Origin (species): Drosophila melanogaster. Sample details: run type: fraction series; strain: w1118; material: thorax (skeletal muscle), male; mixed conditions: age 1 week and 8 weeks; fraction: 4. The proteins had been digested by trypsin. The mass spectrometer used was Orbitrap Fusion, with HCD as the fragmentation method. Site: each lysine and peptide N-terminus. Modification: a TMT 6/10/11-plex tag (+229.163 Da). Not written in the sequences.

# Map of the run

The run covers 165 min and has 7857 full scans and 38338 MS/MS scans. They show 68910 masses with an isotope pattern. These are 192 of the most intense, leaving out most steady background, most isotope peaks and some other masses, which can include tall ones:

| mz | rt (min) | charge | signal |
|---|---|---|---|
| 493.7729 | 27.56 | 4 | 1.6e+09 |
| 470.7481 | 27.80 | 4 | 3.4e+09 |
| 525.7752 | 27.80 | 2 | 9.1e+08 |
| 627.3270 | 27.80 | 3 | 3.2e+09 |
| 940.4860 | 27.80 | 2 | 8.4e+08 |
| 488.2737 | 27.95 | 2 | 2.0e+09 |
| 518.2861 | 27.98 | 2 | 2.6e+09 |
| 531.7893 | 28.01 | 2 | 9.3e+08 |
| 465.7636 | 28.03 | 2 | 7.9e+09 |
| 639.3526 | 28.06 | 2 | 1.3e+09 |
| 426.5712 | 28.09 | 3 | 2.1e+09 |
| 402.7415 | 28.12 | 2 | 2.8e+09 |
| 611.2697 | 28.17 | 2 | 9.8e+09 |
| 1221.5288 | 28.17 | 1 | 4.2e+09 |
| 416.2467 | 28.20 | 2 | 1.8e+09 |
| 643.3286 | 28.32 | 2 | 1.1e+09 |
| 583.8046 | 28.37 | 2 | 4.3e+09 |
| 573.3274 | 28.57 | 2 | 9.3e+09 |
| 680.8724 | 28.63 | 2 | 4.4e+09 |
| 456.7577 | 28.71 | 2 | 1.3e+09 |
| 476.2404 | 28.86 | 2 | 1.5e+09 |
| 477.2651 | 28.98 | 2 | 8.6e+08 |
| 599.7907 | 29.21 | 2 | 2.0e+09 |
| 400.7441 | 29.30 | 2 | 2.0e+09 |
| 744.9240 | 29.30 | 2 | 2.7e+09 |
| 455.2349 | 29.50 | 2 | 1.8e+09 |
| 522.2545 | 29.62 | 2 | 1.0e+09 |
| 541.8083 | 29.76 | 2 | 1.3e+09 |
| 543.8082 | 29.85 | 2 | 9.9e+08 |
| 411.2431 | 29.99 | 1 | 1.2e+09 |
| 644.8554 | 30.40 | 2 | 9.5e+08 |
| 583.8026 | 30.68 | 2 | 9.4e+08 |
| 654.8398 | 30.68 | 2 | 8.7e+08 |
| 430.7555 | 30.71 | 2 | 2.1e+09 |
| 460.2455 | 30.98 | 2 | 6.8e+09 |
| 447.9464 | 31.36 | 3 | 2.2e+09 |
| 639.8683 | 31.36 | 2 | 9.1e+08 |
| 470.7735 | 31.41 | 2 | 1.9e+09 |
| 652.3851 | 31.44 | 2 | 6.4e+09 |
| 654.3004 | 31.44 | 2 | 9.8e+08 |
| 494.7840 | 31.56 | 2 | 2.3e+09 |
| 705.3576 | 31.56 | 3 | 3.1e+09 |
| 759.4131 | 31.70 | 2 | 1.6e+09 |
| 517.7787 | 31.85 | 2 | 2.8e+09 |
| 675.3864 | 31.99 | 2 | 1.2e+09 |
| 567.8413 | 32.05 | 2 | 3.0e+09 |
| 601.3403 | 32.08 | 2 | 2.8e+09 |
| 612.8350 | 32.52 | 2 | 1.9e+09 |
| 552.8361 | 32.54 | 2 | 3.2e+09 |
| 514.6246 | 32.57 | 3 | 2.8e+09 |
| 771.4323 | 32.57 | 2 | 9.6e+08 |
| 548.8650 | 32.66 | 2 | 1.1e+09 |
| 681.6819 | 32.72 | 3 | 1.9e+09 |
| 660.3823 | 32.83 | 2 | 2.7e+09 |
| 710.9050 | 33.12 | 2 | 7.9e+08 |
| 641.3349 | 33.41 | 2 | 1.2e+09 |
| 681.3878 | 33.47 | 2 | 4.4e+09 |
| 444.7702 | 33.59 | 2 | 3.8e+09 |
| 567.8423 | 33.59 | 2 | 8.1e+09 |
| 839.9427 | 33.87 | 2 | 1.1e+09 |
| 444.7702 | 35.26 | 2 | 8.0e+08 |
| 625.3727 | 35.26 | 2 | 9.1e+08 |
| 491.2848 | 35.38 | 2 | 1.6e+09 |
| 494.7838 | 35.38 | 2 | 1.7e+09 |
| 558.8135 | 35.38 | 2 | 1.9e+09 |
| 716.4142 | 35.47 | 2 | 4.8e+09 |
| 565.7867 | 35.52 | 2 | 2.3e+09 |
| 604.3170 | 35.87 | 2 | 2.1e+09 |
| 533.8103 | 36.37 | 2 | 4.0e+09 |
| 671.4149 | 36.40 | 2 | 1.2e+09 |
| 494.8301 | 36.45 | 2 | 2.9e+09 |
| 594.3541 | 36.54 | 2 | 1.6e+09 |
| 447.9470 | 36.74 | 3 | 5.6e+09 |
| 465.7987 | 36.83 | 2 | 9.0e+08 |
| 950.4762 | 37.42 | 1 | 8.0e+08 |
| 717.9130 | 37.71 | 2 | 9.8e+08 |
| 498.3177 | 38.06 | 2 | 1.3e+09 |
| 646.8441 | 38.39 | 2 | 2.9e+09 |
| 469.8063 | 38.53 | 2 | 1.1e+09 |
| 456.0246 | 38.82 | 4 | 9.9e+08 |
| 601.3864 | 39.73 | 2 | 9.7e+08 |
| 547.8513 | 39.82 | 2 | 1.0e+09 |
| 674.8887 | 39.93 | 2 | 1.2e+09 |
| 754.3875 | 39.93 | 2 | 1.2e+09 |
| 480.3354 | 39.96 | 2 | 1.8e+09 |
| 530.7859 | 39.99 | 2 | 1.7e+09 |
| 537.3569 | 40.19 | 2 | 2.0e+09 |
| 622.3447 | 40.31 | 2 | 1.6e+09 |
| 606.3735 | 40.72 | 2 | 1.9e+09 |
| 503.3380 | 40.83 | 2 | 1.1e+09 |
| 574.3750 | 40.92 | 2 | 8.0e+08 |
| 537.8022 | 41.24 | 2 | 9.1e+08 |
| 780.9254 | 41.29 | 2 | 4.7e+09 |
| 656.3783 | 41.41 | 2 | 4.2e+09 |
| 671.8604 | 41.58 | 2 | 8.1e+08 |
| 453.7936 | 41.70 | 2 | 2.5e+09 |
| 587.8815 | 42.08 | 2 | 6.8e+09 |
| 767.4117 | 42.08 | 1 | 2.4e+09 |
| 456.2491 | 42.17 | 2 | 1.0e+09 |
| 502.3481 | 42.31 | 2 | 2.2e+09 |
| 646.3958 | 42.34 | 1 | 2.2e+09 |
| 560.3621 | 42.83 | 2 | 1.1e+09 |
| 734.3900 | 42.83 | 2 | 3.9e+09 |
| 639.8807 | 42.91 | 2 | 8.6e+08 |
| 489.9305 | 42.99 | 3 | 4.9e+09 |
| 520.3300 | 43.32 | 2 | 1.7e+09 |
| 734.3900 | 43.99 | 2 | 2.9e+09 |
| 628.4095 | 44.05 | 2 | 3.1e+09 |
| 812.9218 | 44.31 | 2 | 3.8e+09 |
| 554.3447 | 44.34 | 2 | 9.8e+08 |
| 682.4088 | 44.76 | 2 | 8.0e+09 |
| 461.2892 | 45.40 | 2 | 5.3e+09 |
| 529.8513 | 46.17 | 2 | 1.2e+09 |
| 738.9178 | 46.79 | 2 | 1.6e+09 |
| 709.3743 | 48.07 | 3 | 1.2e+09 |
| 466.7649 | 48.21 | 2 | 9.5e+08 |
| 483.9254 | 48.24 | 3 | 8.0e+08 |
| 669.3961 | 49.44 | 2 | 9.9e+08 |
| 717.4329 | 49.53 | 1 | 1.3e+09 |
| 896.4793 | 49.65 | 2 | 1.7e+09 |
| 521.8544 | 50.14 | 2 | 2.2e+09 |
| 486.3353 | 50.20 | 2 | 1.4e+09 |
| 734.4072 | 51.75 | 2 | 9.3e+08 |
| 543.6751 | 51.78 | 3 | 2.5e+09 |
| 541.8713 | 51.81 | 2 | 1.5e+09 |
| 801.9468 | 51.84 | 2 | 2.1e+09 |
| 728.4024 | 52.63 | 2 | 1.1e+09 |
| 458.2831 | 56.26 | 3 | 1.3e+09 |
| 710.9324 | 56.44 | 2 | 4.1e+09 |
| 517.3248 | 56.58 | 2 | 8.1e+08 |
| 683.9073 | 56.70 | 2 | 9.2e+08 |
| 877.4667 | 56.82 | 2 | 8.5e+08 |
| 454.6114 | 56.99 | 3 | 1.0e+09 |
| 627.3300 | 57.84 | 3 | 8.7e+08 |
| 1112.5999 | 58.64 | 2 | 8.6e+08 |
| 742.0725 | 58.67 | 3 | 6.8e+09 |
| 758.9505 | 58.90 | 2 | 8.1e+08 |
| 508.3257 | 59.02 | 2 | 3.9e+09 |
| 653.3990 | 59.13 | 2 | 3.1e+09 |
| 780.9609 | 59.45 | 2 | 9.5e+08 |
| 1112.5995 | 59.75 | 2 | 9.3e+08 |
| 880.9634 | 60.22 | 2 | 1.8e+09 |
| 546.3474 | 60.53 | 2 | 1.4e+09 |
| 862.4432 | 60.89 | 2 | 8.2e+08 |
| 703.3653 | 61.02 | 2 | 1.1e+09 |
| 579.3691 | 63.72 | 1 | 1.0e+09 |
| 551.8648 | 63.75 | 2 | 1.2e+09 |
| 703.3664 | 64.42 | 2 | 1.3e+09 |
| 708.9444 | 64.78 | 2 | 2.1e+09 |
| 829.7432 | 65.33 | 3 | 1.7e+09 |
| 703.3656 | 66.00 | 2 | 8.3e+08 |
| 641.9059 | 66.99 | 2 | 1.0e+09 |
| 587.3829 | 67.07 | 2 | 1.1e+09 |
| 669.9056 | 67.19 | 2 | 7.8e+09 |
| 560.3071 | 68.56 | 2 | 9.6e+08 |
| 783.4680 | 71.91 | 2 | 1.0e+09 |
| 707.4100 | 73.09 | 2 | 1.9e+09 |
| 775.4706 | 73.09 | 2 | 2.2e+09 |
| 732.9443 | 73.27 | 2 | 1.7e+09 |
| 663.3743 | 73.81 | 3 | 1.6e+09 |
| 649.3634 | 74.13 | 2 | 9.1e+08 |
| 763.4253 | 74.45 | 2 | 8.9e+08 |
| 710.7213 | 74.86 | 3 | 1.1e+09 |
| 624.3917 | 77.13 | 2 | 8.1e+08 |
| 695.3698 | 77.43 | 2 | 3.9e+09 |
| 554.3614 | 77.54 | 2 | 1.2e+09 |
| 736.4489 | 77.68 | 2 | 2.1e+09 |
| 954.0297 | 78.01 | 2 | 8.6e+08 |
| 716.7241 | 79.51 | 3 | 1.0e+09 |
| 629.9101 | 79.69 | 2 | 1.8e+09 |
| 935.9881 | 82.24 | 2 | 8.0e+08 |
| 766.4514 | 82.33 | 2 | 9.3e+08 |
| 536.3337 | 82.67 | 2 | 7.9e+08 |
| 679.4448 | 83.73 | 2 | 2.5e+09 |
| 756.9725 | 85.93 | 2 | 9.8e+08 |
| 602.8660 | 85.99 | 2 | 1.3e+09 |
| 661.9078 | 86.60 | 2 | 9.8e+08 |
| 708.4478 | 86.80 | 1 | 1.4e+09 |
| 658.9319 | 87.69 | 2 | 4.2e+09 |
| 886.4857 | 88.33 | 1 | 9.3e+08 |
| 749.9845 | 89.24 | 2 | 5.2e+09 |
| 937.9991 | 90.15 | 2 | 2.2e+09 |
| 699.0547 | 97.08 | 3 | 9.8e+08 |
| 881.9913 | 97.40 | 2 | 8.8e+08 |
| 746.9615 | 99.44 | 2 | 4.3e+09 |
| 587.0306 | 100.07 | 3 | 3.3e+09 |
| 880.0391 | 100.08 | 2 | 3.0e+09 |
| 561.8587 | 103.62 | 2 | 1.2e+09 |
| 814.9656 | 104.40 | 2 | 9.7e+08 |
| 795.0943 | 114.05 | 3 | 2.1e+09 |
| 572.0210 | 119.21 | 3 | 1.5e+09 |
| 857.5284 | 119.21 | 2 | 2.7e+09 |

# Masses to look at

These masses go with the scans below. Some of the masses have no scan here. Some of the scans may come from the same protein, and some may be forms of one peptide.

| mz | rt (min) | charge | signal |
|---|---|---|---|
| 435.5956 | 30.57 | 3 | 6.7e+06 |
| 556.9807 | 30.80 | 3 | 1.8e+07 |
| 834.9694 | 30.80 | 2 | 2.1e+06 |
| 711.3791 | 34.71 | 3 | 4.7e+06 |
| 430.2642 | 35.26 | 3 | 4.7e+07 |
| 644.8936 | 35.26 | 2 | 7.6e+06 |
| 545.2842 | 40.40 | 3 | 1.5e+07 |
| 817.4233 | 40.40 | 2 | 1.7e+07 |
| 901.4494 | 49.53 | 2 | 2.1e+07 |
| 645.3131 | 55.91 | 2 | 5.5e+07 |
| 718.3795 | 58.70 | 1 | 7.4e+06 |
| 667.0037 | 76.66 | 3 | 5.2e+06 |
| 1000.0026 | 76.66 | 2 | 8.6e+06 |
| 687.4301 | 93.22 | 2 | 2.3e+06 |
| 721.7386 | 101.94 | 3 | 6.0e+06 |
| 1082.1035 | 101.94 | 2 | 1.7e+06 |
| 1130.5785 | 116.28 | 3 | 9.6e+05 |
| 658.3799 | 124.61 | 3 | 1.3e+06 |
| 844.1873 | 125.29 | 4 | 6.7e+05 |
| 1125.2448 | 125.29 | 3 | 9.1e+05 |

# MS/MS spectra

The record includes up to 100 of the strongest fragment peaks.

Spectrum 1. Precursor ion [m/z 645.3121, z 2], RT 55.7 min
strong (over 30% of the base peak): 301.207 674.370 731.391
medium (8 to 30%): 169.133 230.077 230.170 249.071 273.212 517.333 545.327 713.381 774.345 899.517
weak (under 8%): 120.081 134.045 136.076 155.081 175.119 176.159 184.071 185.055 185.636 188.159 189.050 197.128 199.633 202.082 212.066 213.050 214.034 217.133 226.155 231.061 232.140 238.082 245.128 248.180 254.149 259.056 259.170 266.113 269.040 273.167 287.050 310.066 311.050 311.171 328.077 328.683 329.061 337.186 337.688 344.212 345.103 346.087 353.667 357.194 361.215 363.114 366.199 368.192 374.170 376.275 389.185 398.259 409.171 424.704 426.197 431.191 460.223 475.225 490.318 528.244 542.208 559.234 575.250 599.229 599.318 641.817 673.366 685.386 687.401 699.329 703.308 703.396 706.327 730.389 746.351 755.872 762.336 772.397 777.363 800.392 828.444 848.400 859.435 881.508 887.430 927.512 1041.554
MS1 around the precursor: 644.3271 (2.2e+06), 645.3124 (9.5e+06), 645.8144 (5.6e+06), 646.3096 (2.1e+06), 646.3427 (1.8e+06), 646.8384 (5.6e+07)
Explained peaks:
120.081,imm F
134.045,y1
155.081,int GP
169.133,int PV-CO
197.128,int PV
202.082,int ND-CO
217.133,int PF-CO
230.077,int ND
230.170,cleaved tag
231.061,y2-H2O
245.128,int PF
249.071,y2
254.149,int GPV
273.212,a1
301.207,b1
311.171,int PVN
345.103,y3-H2O
346.087,y3-NH3
363.114,y3
368.192,int GPVN
374.170,int PFE
398.259,b2
426.197,int PVND
431.191,int PFEG
517.333,a3
528.244,int PFEGP
542.208,y5-NH3
545.327,b3
559.234,y5
599.229,y6-NH3
674.370,b4
703.396,a5
713.381,b5-H2O
731.391,b5
828.444,b6
899.517,a7
927.512,b7
1041.554,b8
Suggested sequence: APFEGPVNDD
Posterior probability: 0.99
From: Endonuclease G inhibitor, isoform A (EndoGI, Q9V3V9)

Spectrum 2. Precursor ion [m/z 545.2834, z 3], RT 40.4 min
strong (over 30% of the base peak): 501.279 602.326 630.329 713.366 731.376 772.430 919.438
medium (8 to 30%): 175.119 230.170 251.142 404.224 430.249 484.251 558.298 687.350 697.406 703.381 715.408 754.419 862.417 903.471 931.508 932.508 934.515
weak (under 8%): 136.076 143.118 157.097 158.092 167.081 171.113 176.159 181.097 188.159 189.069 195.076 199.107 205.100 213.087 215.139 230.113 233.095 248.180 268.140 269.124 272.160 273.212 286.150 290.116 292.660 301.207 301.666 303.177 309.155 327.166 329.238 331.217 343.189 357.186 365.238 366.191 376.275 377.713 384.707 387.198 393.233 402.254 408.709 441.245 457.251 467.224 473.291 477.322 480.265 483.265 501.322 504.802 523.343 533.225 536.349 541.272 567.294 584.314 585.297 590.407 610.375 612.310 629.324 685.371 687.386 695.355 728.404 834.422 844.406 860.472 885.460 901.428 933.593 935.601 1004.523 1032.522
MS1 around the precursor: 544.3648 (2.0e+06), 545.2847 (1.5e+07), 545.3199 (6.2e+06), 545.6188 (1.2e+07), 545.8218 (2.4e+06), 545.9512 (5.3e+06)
Explained peaks:
143.118,int GL-CO
158.092,y1-NH3
171.113,int GL
175.119,y1
181.097,int TP-H2O
189.069,int MG
199.107,int TP
205.100,int TM-CO
215.139,int LT
230.113,int TQ
230.170,cleaved tag
233.095,int TM
251.142,y4^2+
272.160,int GLT
273.212,a1
286.150,y2-NH3
290.116,int TMG
292.660,y5-H2O^2+
301.207,b1
301.666,y5^2+
303.177,y2
309.155,int PTQ-H2O
327.166,int PTQ
377.713,y7-H2O^2+
387.198,y3-NH3
402.254,a2
404.224,y3
430.249,b2
473.291,a3
483.265,y4-H2O
484.251,y4-NH3
584.314,y5-H2O
585.297,y5-NH3
602.326,y5
630.329,b4
703.381,a5
713.366,b5-H2O
715.408,y6
731.376,b5
754.419,y7-H2O
772.430,y7
834.422,a6
844.406,b6-H2O
862.417,b6
885.460,y8-H2O
901.428,b7-H2O
903.471,y8
919.438,b7
1004.523,y9
1032.522,b8
Suggested sequence: AEAETMGLTPTQR
Posterior probability: 0.99
From: Peptide methionine sulfoxide reductase (MsrA, P08761)

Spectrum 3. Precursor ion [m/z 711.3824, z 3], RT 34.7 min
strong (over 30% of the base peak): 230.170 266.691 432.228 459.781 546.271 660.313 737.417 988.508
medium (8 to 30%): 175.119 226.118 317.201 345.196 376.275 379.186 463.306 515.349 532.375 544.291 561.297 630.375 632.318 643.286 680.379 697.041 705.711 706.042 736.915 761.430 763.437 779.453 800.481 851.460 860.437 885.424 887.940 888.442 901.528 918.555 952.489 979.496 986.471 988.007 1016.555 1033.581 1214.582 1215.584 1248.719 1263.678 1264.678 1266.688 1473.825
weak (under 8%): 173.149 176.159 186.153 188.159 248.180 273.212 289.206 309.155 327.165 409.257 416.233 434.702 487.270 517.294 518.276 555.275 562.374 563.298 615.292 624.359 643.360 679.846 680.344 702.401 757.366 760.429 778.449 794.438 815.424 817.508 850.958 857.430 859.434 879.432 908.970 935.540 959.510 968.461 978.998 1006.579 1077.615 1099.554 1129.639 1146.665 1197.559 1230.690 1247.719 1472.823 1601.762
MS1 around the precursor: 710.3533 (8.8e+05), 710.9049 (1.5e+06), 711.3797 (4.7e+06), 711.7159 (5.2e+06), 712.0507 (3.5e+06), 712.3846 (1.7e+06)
Explained peaks:
226.118,int PQ
230.170,cleaved tag
266.691,y2^2+
289.206,a1
309.155,int PQT-H2O
317.201,b1
327.165,int PQT
376.275,y1
409.257,y5^2+
432.228,b2
459.781,y6^2+
515.349,y2-NH3
517.294,y7^2+
518.276,a3
532.375,y2
546.271,b3
555.275,int PQTID
624.359,y9^2+
630.375,y3-NH3
632.318,a4
643.286,b4-NH3
660.313,b4
705.711,prec-NH3^3+
706.042,prec-NH3^3+ M+1
736.915,y11^2+
737.417,y11^2+ M+1
757.366,b5
800.481,y5-NH3
817.508,y5
850.958,y13^2+
857.430,a6
885.424,b6
901.528,y6-NH3
918.555,y6
968.461,b7-H2O
986.471,b7
1016.555,y7-NH3
1033.581,y7
1099.554,b8
1129.639,y8-NH3
1146.665,y8
1197.559,b9-NH3
1214.582,b9
1215.584,b9 M+1
1230.690,y9-NH3
1247.719,y9
1248.719,y9 M+1
1472.823,y11
1473.825,y11 M+1
Suggested sequence: SDNNPQTIDTGIDRK
Posterior probability: 0.99
From: FI04457p (GCC185, Q9VGE4)
Another precursor seems to contribute: DAAGVSEVSK/2 at m/z 710.91, with b2 416.233, y2 463.306, b3 487.270, b4 544.291, y3 562.374, b5 643.360, y5 778.449, b7 859.434

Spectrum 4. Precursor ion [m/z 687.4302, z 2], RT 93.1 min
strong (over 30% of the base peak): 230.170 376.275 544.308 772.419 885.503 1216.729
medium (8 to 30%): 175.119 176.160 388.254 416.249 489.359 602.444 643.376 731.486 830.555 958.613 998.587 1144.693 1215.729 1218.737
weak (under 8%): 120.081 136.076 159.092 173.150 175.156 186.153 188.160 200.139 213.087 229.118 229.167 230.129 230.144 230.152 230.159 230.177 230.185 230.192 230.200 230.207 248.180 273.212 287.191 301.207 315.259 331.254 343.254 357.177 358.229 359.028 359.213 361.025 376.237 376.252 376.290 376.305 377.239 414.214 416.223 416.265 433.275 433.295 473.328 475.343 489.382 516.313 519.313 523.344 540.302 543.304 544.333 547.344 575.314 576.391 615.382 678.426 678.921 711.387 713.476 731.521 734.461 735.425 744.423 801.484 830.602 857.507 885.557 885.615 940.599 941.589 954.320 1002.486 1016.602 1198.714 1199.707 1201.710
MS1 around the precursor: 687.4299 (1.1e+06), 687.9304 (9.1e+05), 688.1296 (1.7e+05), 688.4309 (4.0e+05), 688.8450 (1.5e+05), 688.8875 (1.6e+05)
Explained peaks:
159.092,imm W
229.118,int VE
230.170,cleaved tag
357.177,int QVE
376.275,y1
388.254,a1
416.249,b1
489.359,y2
516.313,a2
544.308,b2
602.444,y3
615.382,a3
643.376,b3
678.426,prec-H2O^2+
678.921,prec-NH3^2+
713.476,y4-H2O
731.486,y4
744.423,a4
772.419,b4
830.555,y5
857.507,a5
885.503,b5
940.599,y6-H2O
941.589,y6-NH3
958.613,y6
998.587,b6
Suggested sequence: WQVEIIK
Posterior probability: 0.99
From: FI04457p (GCC185, Q9VGE4)

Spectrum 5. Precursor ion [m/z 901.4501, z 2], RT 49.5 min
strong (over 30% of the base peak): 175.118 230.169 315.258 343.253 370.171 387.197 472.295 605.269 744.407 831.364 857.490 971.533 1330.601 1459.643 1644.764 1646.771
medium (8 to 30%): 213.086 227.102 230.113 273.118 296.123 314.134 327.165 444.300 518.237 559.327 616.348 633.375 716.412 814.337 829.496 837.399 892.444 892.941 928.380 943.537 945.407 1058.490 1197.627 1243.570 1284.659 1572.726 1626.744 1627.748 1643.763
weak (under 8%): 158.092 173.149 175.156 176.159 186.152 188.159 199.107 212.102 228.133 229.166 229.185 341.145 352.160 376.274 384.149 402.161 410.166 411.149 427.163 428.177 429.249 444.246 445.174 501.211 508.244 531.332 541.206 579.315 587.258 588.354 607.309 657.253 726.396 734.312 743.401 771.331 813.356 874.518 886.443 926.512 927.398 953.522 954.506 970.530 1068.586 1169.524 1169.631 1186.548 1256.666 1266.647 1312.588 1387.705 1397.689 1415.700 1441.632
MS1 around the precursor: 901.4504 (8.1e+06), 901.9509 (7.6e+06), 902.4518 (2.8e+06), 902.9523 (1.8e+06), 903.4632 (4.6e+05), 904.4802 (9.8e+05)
Explained peaks:
158.092,y1-NH3
175.118,y1
199.107,int PE-CO
212.102,int NP
213.086,int PD
227.102,int PE
228.133,int IN
230.169,cleaved tag
273.118,y2-NH3
296.123,int PES-H2O
314.134,int PES
315.258,a1
341.145,int NPE
343.253,b1
370.171,y3-NH3
387.197,y3
402.161,int ESGQ
428.177,int NPES
444.300,a2
445.174,int PESM
472.295,b2
501.211,y4-NH3
518.237,y4
531.332,a3
559.327,b3
587.258,y5-H2O
588.354,a4
605.269,y5
616.348,b4
657.253,int PESMPD
716.412,a5
726.396,b5-H2O
734.312,y6
744.407,b5
813.356,y7-H2O
814.337,y7-NH3
829.496,a6
831.364,y7
857.490,b6
892.444,prec-H2O^2+
892.941,prec-NH3^2+
927.398,y8-H2O
928.380,y8-NH3
943.537,a7
945.407,y8
953.522,b7-H2O
954.506,b7-NH3
971.533,b7
1058.490,y9
1068.586,b8
1169.524,y10-NH3
1169.631,a9
1186.548,y10
1197.627,b9
1243.570,y11
1256.666,a10
1266.647,b10-H2O
1284.659,b10
1312.588,y12-H2O
1330.601,y12
1387.705,a11
1397.689,b11-H2O
1415.700,b11
1441.632,y13-H2O
1459.643,y13
Suggested sequence: LESGQINPESMPDR
Posterior probability: 0.99
From: JIL-1 anchoring and stabilizing protein, isoform A (Jasper, Q9VAA9)

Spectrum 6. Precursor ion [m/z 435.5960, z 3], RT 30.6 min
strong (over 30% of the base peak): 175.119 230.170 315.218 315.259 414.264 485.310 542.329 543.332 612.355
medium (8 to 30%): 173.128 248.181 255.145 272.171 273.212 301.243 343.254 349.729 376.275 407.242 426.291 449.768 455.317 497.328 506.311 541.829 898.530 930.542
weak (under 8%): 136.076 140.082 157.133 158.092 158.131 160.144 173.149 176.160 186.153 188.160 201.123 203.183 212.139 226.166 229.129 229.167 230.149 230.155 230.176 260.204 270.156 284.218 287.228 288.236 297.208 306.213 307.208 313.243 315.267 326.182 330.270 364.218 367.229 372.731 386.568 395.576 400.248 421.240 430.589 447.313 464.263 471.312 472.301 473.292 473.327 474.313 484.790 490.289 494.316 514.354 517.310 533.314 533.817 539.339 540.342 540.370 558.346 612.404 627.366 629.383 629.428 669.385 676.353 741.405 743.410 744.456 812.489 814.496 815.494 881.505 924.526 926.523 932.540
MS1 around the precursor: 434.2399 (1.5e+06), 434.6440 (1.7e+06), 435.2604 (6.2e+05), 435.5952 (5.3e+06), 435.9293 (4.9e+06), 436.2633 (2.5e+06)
Explained peaks:
158.092,y1-NH3
175.119,y1
230.170,cleaved tag
255.145,y2-NH3
272.171,y2
315.218,y3^2+
315.259,a1
343.254,b1
364.218,y4-NH3^2+
372.731,y4^2+
414.264,prec-CH4SO^3+
426.291,b2-CH4SO
490.289,b2
497.328,b3-CH4SO
517.310,b5^2+
612.355,b4-CH4SO
612.404,y3-NH3
629.428,y3
676.353,b4
744.456,y4
815.494,y5
898.530,y6-CH4SO
Suggested sequence: IM[+15.9949]ADKPR
Posterior probability: 0.99
From: Ubiquinone biosynthesis protein COQ4 homolog, mitochondrial (Coq4, Q9VVG6)

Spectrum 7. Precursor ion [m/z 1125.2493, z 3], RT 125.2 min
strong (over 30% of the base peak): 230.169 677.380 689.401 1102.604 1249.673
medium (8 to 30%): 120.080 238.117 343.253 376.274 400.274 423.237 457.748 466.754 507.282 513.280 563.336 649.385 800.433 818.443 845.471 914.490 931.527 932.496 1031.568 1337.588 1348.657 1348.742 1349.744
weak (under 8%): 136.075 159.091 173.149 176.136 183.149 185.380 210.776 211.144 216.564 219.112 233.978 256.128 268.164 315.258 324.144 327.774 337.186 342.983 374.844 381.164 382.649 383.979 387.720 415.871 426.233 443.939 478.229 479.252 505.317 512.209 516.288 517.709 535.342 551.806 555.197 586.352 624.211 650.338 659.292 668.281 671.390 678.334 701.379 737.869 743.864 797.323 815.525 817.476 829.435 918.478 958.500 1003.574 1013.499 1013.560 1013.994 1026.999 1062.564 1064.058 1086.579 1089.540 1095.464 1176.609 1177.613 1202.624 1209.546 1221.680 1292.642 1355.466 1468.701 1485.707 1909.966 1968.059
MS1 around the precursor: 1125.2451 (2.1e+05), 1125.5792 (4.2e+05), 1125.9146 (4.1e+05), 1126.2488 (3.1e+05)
Explained peaks:
120.080,imm F
136.075,imm Y
159.091,imm W
183.149,int PI-CO
211.144,int PI
219.112,int AF
230.169,cleaved tag
238.117,int PAS-H2O
256.128,int PAS
315.258,a1
324.144,int WH
343.253,b1
376.274,y1
381.164,int GWH
400.274,b2
426.233,int PASVA
505.317,y2
535.342,a3
563.336,b3
649.385,a4
671.390,y4-H2O
677.380,b4
678.334,int PISGWH
689.401,y4
800.433,y5-H2O
817.476,a6
818.443,y5
845.471,b6
914.490,b7-H2O
931.527,y6
932.496,b7
1003.574,a8
1013.499,y16^2+
1013.994,y16^2+ M+1
1031.568,b8
1062.564,y7
1102.604,b9
1176.609,y8
1177.613,y8 M+1
1221.680,a10
1249.673,b10
1348.657,y10
1348.742,b11
1349.744,b11 M+1
1468.701,y11-NH3
1485.707,y11
Suggested sequence: IGYNPASVAFVPISGWHGDNMLEPSEK
Posterior probability: 0.99
From: Elongation factor 1-alpha 2 (eEF1alpha2, P05303)

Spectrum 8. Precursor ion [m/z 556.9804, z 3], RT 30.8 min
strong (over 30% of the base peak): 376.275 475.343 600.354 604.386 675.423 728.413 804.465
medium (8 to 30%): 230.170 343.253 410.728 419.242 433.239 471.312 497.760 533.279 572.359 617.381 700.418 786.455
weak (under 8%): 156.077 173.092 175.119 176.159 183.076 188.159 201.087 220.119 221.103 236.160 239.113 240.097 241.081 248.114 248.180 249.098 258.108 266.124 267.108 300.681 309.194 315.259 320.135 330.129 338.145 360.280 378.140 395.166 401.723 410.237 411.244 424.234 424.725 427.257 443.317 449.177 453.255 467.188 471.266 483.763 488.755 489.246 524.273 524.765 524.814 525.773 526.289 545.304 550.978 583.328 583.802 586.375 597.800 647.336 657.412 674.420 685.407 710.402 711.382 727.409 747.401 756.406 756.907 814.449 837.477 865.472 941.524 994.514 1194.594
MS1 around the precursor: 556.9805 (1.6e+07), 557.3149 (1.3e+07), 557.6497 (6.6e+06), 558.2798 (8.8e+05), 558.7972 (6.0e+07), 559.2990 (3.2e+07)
Explained peaks:
173.092,int EA-CO
183.076,int EA-H2O
201.087,int EA
230.170,cleaved tag
239.113,int HE-CO
240.097,int QE-H2O
249.098,int HE-H2O
258.108,int QE
266.124,int QH
267.108,int HE
315.259,a1
320.135,int HEA-H2O
330.129,int EAE
338.145,int HEA
343.253,b1
376.275,y1
395.166,int EQH
424.234,b5-H2O^2+
424.725,b5-NH3^2+
433.239,b5^2+
443.317,a2
467.188,int HEAE
471.266,y6^2+
471.312,b2
475.343,y2
488.755,b6-H2O^2+
489.246,b6-NH3^2+
497.760,b6^2+
524.273,b7-H2O^2+
524.765,b7-NH3^2+
526.289,y7-H2O^2+
533.279,b7^2+
550.978,prec-H2O^3+
572.359,a3
583.328,b3-NH3
586.375,y3-H2O
597.800,b8^2+
600.354,b3
604.386,y3
647.336,b9^2+
657.412,y4-H2O
675.423,y4
700.418,a4
710.402,b4-H2O
711.382,b4-NH3
728.413,b4
786.455,y5-H2O
804.465,y5
837.477,a5
865.472,b5
941.524,y6
994.514,b6
1194.594,b8
Suggested sequence: LQEQHEAEVK
Posterior probability: 0.99
From: FI04457p (GCC185, Q9VGE4)

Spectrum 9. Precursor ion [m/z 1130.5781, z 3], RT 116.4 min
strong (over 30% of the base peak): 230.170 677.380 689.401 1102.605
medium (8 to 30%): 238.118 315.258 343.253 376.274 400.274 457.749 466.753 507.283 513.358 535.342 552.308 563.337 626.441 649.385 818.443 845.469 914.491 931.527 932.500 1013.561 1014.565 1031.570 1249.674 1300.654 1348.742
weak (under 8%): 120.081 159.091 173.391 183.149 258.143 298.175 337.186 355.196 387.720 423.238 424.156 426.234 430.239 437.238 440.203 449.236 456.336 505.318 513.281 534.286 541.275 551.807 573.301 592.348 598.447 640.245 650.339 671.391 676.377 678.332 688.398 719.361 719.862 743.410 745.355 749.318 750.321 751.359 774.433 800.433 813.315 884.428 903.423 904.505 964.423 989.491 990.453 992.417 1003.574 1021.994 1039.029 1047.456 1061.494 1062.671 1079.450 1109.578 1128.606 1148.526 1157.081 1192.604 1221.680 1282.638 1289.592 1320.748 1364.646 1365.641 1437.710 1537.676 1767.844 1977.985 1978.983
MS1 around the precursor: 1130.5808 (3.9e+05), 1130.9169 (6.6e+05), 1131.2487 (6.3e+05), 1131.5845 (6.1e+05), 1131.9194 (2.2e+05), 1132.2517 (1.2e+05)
Against scan 7, this peptide measures about 15.99 Da heavier. The peaks in common include scan 7's b9, b10, b11, y1, y2, y4, y5 and y6. Shifted by that mass: that scan's y8 to 1192.604, y10 to 1364.646.
Explained peaks:
120.081,imm F
159.091,imm W
230.170,cleaved tag
258.143,int ASV
298.175,int PIS
315.258,a1
343.253,b1
355.196,int PASV
376.274,y1
400.274,b2
424.156,int HGDN
426.234,int PASVA
457.749,y6-NH3^2+
505.318,y2
535.342,a3
541.275,int PISGW
563.337,b3
573.301,int PASVAF
592.348,y3
649.385,a4
671.391,y4-H2O
677.380,b4
678.332,int PISGWH
689.401,y4
719.361,y11-CH4SO^2+
719.862,y11-CH4SO^2+ M+1
751.359,y11^2+
774.433,b5
800.433,y5-H2O
818.443,y5
845.469,b6
904.505,a7
914.491,b7-H2O
931.527,y6
932.500,b7
1003.574,a8
1014.565,y7-CH4SO
1031.570,b8
1102.605,b9
1128.606,y8-CH4SO
1192.604,y8
1221.680,a10
1249.674,b10
1300.654,y10-CH4SO
1320.748,a11
1348.742,b11
1364.646,y10
1365.641,y10 M+1
1437.710,y11-CH4SO
1767.844,y14-CH4SO
1977.985,y16-CH4SO
1978.983,y16-CH4SO M+1
Suggested sequence: IGYNPASVAFVPISGWHGDNM[+15.9949]LEPSEK
Posterior probability: 0.99
From: Elongation factor 1-alpha 2 (eEF1alpha2, P05303)

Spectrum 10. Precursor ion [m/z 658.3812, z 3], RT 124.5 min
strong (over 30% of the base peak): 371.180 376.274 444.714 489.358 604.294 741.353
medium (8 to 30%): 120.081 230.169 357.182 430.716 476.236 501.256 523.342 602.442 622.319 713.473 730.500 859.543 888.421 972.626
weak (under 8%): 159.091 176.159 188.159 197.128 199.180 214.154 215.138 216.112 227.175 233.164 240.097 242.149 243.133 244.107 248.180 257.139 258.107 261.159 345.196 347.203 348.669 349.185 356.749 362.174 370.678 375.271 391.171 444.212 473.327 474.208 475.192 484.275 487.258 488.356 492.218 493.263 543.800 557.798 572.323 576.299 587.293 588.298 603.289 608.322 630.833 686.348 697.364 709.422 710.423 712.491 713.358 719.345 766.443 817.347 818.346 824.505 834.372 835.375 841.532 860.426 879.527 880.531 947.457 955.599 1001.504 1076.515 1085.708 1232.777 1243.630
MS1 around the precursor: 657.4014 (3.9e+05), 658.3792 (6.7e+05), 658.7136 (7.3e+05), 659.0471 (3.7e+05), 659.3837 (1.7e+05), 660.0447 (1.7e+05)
Explained peaks:
120.081,imm F
199.180,int IL-CO
214.154,int QI-CO
215.138,int LE-CO
227.175,int IL
230.169,cleaved tag
233.164,int FI-CO
240.097,int EQ-H2O
242.149,int QI
243.133,int LE
258.107,int EQ
261.159,int FI
345.196,b1
362.174,b4-H2O^2+
371.180,b4^2+
376.274,y1
444.714,b5^2+
476.236,b2
484.275,int ILEQ
489.358,y2
501.256,b6^2+
557.798,b7^2+
576.299,a3
602.442,y3
604.294,b3
622.319,b8^2+
686.348,b9^2+
712.491,y4-H2O
713.358,a4
713.473,y4-NH3
730.500,y4
741.353,b4
841.532,y5-H2O
859.543,y5
860.426,a5
888.421,b5
955.599,y6-NH3
972.626,y6
1001.504,b6
1085.708,y7
1232.777,y8
1243.630,b8
Suggested sequence: DMQHFILEQILK
Posterior probability: 0.99
From: Aspartyl-tRNA synthetase, mitochondrial, isoform D (AspRS-m, M9PDL2)

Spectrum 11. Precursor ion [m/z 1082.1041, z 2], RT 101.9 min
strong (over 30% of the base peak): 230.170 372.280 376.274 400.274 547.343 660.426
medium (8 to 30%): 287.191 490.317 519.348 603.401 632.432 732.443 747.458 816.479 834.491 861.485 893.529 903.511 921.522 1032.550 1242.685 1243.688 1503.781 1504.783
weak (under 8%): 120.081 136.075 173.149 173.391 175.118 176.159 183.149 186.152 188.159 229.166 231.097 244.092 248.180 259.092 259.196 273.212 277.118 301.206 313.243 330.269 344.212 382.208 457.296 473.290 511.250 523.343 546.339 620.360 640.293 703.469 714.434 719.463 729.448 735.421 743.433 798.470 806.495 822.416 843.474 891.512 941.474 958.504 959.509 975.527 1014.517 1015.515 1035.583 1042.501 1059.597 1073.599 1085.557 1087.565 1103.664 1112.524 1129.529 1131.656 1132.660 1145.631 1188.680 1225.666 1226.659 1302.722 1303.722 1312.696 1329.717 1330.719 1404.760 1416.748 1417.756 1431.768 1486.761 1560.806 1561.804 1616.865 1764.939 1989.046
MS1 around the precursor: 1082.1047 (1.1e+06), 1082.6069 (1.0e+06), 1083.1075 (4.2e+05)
Explained peaks:
120.081,imm F
230.170,cleaved tag
231.097,int EE-CO
244.092,int NE
259.092,int EE
259.196,a1
287.191,b1
372.280,a2
376.274,y1
382.208,int PLGN
400.274,b2
473.290,y2-NH3
490.317,y2
511.250,int PLGNE
519.348,a3
547.343,b3
603.401,y3
632.432,a4
640.293,int PLGNEE
660.426,b4
714.434,y4-H2O
719.463,a5
729.448,b5-H2O
732.443,y4
747.458,b5
806.495,a6
816.479,b6-H2O
834.491,b6
843.474,y5-H2O
861.485,y5
893.529,a7
903.511,b7-H2O
921.522,b7
958.504,y6-NH3
975.527,y6
1015.515,y7-NH3
1032.550,y7
1073.599,prec-NH3^2+
1103.664,a9
1131.656,b9
1145.631,y8
1188.680,b10
1225.666,y9-NH3
1226.659,y9-NH3 M+1
1242.685,y9
1243.688,y9 M+1
1302.722,b11
1312.696,y10-NH3
1329.717,y10
1330.719,y10 M+1
1416.748,y11
1417.756,y11 M+1
1431.768,b12
1486.761,y12-NH3
1503.781,y12
1504.783,y12 M+1
1560.806,b13
1561.804,b13 M+1
1616.865,y13
Suggested sequence: GLFISSSPLGNEELNK
Posterior probability: 0.99
From: Rab proteins geranylgeranyltransferase component A (Rep, Q9V8W3)

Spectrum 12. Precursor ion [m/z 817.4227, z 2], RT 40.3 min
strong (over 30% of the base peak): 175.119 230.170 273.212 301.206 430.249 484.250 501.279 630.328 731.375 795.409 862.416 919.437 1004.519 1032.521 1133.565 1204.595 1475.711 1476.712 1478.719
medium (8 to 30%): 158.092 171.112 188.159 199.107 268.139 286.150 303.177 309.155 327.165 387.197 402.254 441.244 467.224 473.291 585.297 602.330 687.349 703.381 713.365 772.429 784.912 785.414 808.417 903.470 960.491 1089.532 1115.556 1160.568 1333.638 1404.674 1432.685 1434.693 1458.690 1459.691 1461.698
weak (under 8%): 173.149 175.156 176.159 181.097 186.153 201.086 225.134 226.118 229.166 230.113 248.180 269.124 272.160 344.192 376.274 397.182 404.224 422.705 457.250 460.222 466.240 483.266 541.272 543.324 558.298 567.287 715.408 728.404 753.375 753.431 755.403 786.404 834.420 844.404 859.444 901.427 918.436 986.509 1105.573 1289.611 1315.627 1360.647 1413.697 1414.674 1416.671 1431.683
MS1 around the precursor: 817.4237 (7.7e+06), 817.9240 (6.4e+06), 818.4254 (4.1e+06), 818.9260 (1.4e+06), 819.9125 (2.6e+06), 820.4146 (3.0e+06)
The same neutral mass as scan 2, at another charge and at about the same time. Shared peaks include scan 2's y1, y2, y3, y5, y6, y7, y8 and y9.
Explained peaks:
158.092,y1-NH3
171.112,int GL
175.119,y1
181.097,int TP-H2O
199.107,int TP
201.086,int EA
230.113,int TQ
230.170,cleaved tag
272.160,int GLT
273.212,a1
286.150,y2-NH3
301.206,b1
303.177,y2
309.155,int PTQ-H2O
327.165,int PTQ
387.197,y3-NH3
402.254,a2
404.224,y3
430.249,b2
473.291,a3
483.266,y4-H2O
484.250,y4-NH3
567.287,y10^2+
585.297,y5-NH3
602.330,y5
630.328,b4
703.381,a5
713.365,b5-H2O
715.408,y6
731.375,b5
755.403,y7-NH3
772.429,y7
808.417,prec-H2O^2+
834.420,a6
844.404,b6-H2O
862.416,b6
901.427,b7-H2O
903.470,y8
919.437,b7
986.509,y9-H2O
1004.519,y9
1032.521,b8
1105.573,a9
1115.556,b9-H2O
1133.565,b9
1204.595,y11
1315.627,y12-H2O
1333.638,y12
Suggested sequence: AEAETMGLTPTQR
Posterior probability: 0.99
From: Peptide methionine sulfoxide reductase (MsrA, P08761)

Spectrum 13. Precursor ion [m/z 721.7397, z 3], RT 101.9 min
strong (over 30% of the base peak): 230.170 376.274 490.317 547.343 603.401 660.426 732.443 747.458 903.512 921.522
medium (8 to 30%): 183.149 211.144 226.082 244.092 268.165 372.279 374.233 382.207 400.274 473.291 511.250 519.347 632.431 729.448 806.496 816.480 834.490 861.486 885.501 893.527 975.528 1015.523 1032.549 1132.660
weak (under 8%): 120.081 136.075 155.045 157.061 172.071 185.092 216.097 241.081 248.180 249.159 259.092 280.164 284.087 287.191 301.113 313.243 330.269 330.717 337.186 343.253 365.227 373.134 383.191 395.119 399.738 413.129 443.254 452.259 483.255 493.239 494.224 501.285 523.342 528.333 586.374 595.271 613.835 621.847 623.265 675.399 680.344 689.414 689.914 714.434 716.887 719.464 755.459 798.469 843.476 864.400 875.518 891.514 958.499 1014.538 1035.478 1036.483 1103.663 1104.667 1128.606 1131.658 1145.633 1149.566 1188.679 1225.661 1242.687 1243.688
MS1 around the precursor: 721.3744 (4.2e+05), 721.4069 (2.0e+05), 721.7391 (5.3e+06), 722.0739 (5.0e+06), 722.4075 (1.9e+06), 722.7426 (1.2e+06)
The same neutral mass as scan 11, in a different charge state and at about the same time. Shared peaks include that scan's y2, y3, y4, y5, y6, y7, y8 and y9.
Explained peaks:
120.081,imm F
172.071,int GN
183.149,int PL-CO
185.092,int SP
211.144,int PL
216.097,int NE-CO
226.082,int NE-H2O
230.170,cleaved tag
241.081,int EE-H2O
244.092,int NE
259.092,int EE
268.165,int PLG
287.191,b1
301.113,int GNE
372.279,a2
373.134,int NEE
376.274,y1
382.207,int PLGN
400.274,b2
473.291,y2-NH3
490.317,y2
511.250,int PLGNE
519.347,a3
547.343,b3
586.374,y3-NH3
603.401,y3
621.847,y9^2+
632.431,a4
660.426,b4
714.434,y4-H2O
719.464,a5
729.448,b5-H2O
732.443,y4
747.458,b5
806.496,a6
816.480,b6-H2O
834.490,b6
843.476,y5-H2O
861.486,y5
893.527,a7
903.512,b7-H2O
921.522,b7
958.499,y6-NH3
975.528,y6
1014.538,y7-H2O
1015.523,y7-NH3
1032.549,y7
1103.663,a9
1104.667,a9 M+1
1128.606,y8-NH3
1131.658,b9
1145.633,y8
1188.679,b10
1225.661,y9-NH3
1242.687,y9
1243.688,y9 M+1
Suggested sequence: GLFISSSPLGNEELNK
Posterior probability: 0.99
From: Rab proteins geranylgeranyltransferase component A (Rep, Q9V8W3)

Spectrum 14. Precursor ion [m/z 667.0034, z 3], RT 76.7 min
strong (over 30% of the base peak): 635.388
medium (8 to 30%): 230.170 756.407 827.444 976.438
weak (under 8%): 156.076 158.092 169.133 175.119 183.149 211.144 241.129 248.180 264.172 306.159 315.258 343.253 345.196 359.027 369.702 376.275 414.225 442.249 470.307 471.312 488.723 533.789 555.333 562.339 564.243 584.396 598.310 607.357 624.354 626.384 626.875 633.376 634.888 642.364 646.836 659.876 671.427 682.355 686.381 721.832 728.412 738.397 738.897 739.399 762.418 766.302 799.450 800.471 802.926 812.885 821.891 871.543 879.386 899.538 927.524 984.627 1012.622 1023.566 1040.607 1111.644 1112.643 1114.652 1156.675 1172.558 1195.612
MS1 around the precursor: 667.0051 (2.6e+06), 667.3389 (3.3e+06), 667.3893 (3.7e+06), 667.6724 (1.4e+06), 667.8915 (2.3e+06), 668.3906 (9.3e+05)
Explained peaks:
158.092,y1-NH3
175.119,y1
230.170,cleaved tag
306.159,y2
345.196,b1
442.249,b2
488.723,y8^2+
555.333,b3
564.243,y4
624.354,b4-H2O
642.364,b4
728.412,a5
738.397,b5-H2O
756.407,b5
766.302,y6
799.450,a6
827.444,b6
879.386,y7
976.438,y8
1023.566,b8
1172.558,y10
Suggested sequence: DPLSNAPVPISDEEMR
Posterior probability: 0.99
From: Aspartyl-tRNA synthetase, mitochondrial, isoform D (AspRS-m, M9PDL2)

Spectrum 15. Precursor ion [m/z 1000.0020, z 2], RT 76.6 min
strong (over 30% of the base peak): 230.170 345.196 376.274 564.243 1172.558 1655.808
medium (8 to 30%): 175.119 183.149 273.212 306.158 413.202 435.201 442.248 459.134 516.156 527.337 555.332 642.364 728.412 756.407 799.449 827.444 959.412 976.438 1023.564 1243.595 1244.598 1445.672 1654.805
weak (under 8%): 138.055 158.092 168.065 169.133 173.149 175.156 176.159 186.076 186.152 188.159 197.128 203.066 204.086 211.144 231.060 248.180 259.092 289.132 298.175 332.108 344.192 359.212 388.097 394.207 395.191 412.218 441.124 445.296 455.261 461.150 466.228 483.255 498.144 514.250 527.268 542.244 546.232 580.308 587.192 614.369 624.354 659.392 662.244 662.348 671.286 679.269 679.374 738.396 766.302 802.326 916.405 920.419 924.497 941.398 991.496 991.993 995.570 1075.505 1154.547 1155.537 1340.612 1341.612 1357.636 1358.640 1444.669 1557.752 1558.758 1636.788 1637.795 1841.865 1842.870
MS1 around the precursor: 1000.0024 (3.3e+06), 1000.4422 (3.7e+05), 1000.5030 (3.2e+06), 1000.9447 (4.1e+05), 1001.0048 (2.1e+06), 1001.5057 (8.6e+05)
Same neutral mass as scan 14, in a different charge state and at about the same time. Recurring here: that scan's b6, b8, y1, y2, y4, y6, y8 and y10.
Explained peaks:
158.092,y1-NH3
169.133,int PV-CO
175.119,y1
183.149,int PL-CO
197.128,int PV
203.066,int SD
211.144,int PL
230.170,cleaved tag
259.092,int EE
289.132,y2-NH3
298.175,int PLS
306.158,y2
332.108,int SDE
345.196,b1
412.218,int PLSN
413.202,int PISD
435.201,y3
442.248,b2
461.150,int SDEE
483.255,int PLSNA
527.337,a3
542.244,int PISDE
546.232,y4-H2O
555.332,b3
564.243,y4
580.308,int PLSNAP
614.369,a4
624.354,b4-H2O
642.364,b4
662.244,y5-NH3
671.286,int PISDEE
679.269,y5
728.412,a5
738.396,b5-H2O
756.407,b5
766.302,y6
799.449,a6
827.444,b6
924.497,b7
959.412,y8-NH3
976.438,y8
991.496,prec-NH3^2+
991.993,prec-NH3^2+ M+1
995.570,a8
1023.564,b8
1075.505,y9
1154.547,y10-H2O
1155.537,y10-NH3
1172.558,y10
1243.595,y11
1244.598,y11 M+1
1340.612,y12-NH3
1357.636,y12
1358.640,y12 M+1
1444.669,y13
1557.752,y14
1558.758,y14 M+1
1636.788,y15-H2O
1654.805,y15
Suggested sequence: DPLSNAPVPISDEEMR
Posterior probability: 0.99
From: Aspartyl-tRNA synthetase, mitochondrial, isoform D (AspRS-m, M9PDL2)

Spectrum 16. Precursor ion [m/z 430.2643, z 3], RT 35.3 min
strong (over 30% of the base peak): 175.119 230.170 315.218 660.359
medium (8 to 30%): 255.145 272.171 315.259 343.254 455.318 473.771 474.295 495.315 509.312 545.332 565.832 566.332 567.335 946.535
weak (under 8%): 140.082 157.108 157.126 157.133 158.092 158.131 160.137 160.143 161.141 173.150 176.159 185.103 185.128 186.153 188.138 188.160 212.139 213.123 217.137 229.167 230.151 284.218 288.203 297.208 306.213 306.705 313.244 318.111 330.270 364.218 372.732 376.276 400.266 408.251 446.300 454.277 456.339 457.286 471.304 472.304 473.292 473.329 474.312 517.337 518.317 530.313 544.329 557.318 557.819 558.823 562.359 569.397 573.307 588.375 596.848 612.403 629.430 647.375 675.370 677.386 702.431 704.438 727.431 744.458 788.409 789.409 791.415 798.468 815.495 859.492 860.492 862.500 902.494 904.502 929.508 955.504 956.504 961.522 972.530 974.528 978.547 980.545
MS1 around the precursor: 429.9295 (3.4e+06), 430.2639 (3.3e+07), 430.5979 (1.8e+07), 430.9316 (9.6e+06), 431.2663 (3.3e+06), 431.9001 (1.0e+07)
Compared with scan 6, the neutral mass is about 16.00 Da lighter. The peaks in common include scan 6's b1, y1, y2, y3, y3^2+, y4, y4^2+ and y5. Shifted by that mass, divided by the ion's charge: scan 6's b2 to 474.295, b4 to 660.359, b5^2+ to 509.312.
Explained peaks:
157.108,y1-H2O
158.092,y1-NH3
175.119,y1
230.170,cleaved tag
255.145,y2-NH3
272.171,y2
306.705,y3-NH3^2+
315.218,y3^2+
315.259,a1
318.111,int MAD
343.254,b1
364.218,y4-NH3^2+
372.732,y4^2+
408.251,y5^2+
446.300,a2
455.318,int KP
473.292,int DK
473.771,y6^2+
474.295,b2
509.312,b5^2+
517.337,a3
544.329,int ADK
545.332,b3
612.403,y3-NH3
629.430,y3
660.359,b4
675.370,int MADK
727.431,y4-NH3
744.458,y4
798.468,y5-NH3
815.495,y5
929.508,y6-NH3
946.535,y6
Suggested sequence: IMADKPR
Posterior probability: 0.99
From: Ubiquinone biosynthesis protein COQ4 homolog, mitochondrial (Coq4, Q9VVG6)

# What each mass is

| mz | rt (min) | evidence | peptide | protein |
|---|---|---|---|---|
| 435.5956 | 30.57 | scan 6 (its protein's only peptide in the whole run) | IM[+15.9949]ADKPR | Coq4 (rests on one peptide) |
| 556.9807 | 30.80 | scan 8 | LQEQHEAEVK | GCC185 |
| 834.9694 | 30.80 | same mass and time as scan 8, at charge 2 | LQEQHEAEVK | GCC185 |
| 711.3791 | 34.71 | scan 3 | SDNNPQTIDTGIDRK | GCC185 |
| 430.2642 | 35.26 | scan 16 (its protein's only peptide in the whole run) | IMADKPR | Coq4 (rests on one peptide) |
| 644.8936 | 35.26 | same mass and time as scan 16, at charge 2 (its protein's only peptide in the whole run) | IMADKPR | Coq4 (rests on one peptide) |
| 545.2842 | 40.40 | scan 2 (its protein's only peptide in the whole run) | AEAETMGLTPTQR | MsrA (rests on one peptide) |
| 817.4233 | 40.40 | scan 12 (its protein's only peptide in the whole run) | AEAETMGLTPTQR | MsrA (rests on one peptide) |
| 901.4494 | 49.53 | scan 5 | LESGQINPESMPDR | Jasper |
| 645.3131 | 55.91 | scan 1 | APFEGPVNDD | EndoGI |
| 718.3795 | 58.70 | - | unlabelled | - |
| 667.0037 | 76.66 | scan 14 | DPLSNAPVPISDEEMR | AspRS-m |
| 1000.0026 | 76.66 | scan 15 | DPLSNAPVPISDEEMR | AspRS-m |
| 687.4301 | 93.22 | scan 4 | WQVEIIK | GCC185 |
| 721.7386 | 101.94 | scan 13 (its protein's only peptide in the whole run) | GLFISSSPLGNEELNK | Rep (rests on one peptide) |
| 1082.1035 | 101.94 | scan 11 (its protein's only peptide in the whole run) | GLFISSSPLGNEELNK | Rep (rests on one peptide) |
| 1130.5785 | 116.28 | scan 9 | IGYNPASVAFVPISGWHGDNM[+15.9949]LEPSEK | eEF1alpha2 |
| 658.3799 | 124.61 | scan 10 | DMQHFILEQILK | AspRS-m |
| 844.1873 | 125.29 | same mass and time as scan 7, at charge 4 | IGYNPASVAFVPISGWHGDNMLEPSEK | eEF1alpha2 |
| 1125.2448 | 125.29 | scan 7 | IGYNPASVAFVPISGWHGDNMLEPSEK | eEF1alpha2 |

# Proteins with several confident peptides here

- Scans 3, 4 and 8: 3 peptides of FI04457p (GCC185, Q9VGE4). These scans cover residues 240-246, 272-286 and 442-451 of its 1135 residues.
- Scans 10, 14 and 15: 2 peptides of Aspartyl-tRNA synthetase, mitochondrial, isoform D (AspRS-m, M9PDL2). These scans cover residues 955-966 and 1020-1035 of its 1139 residues.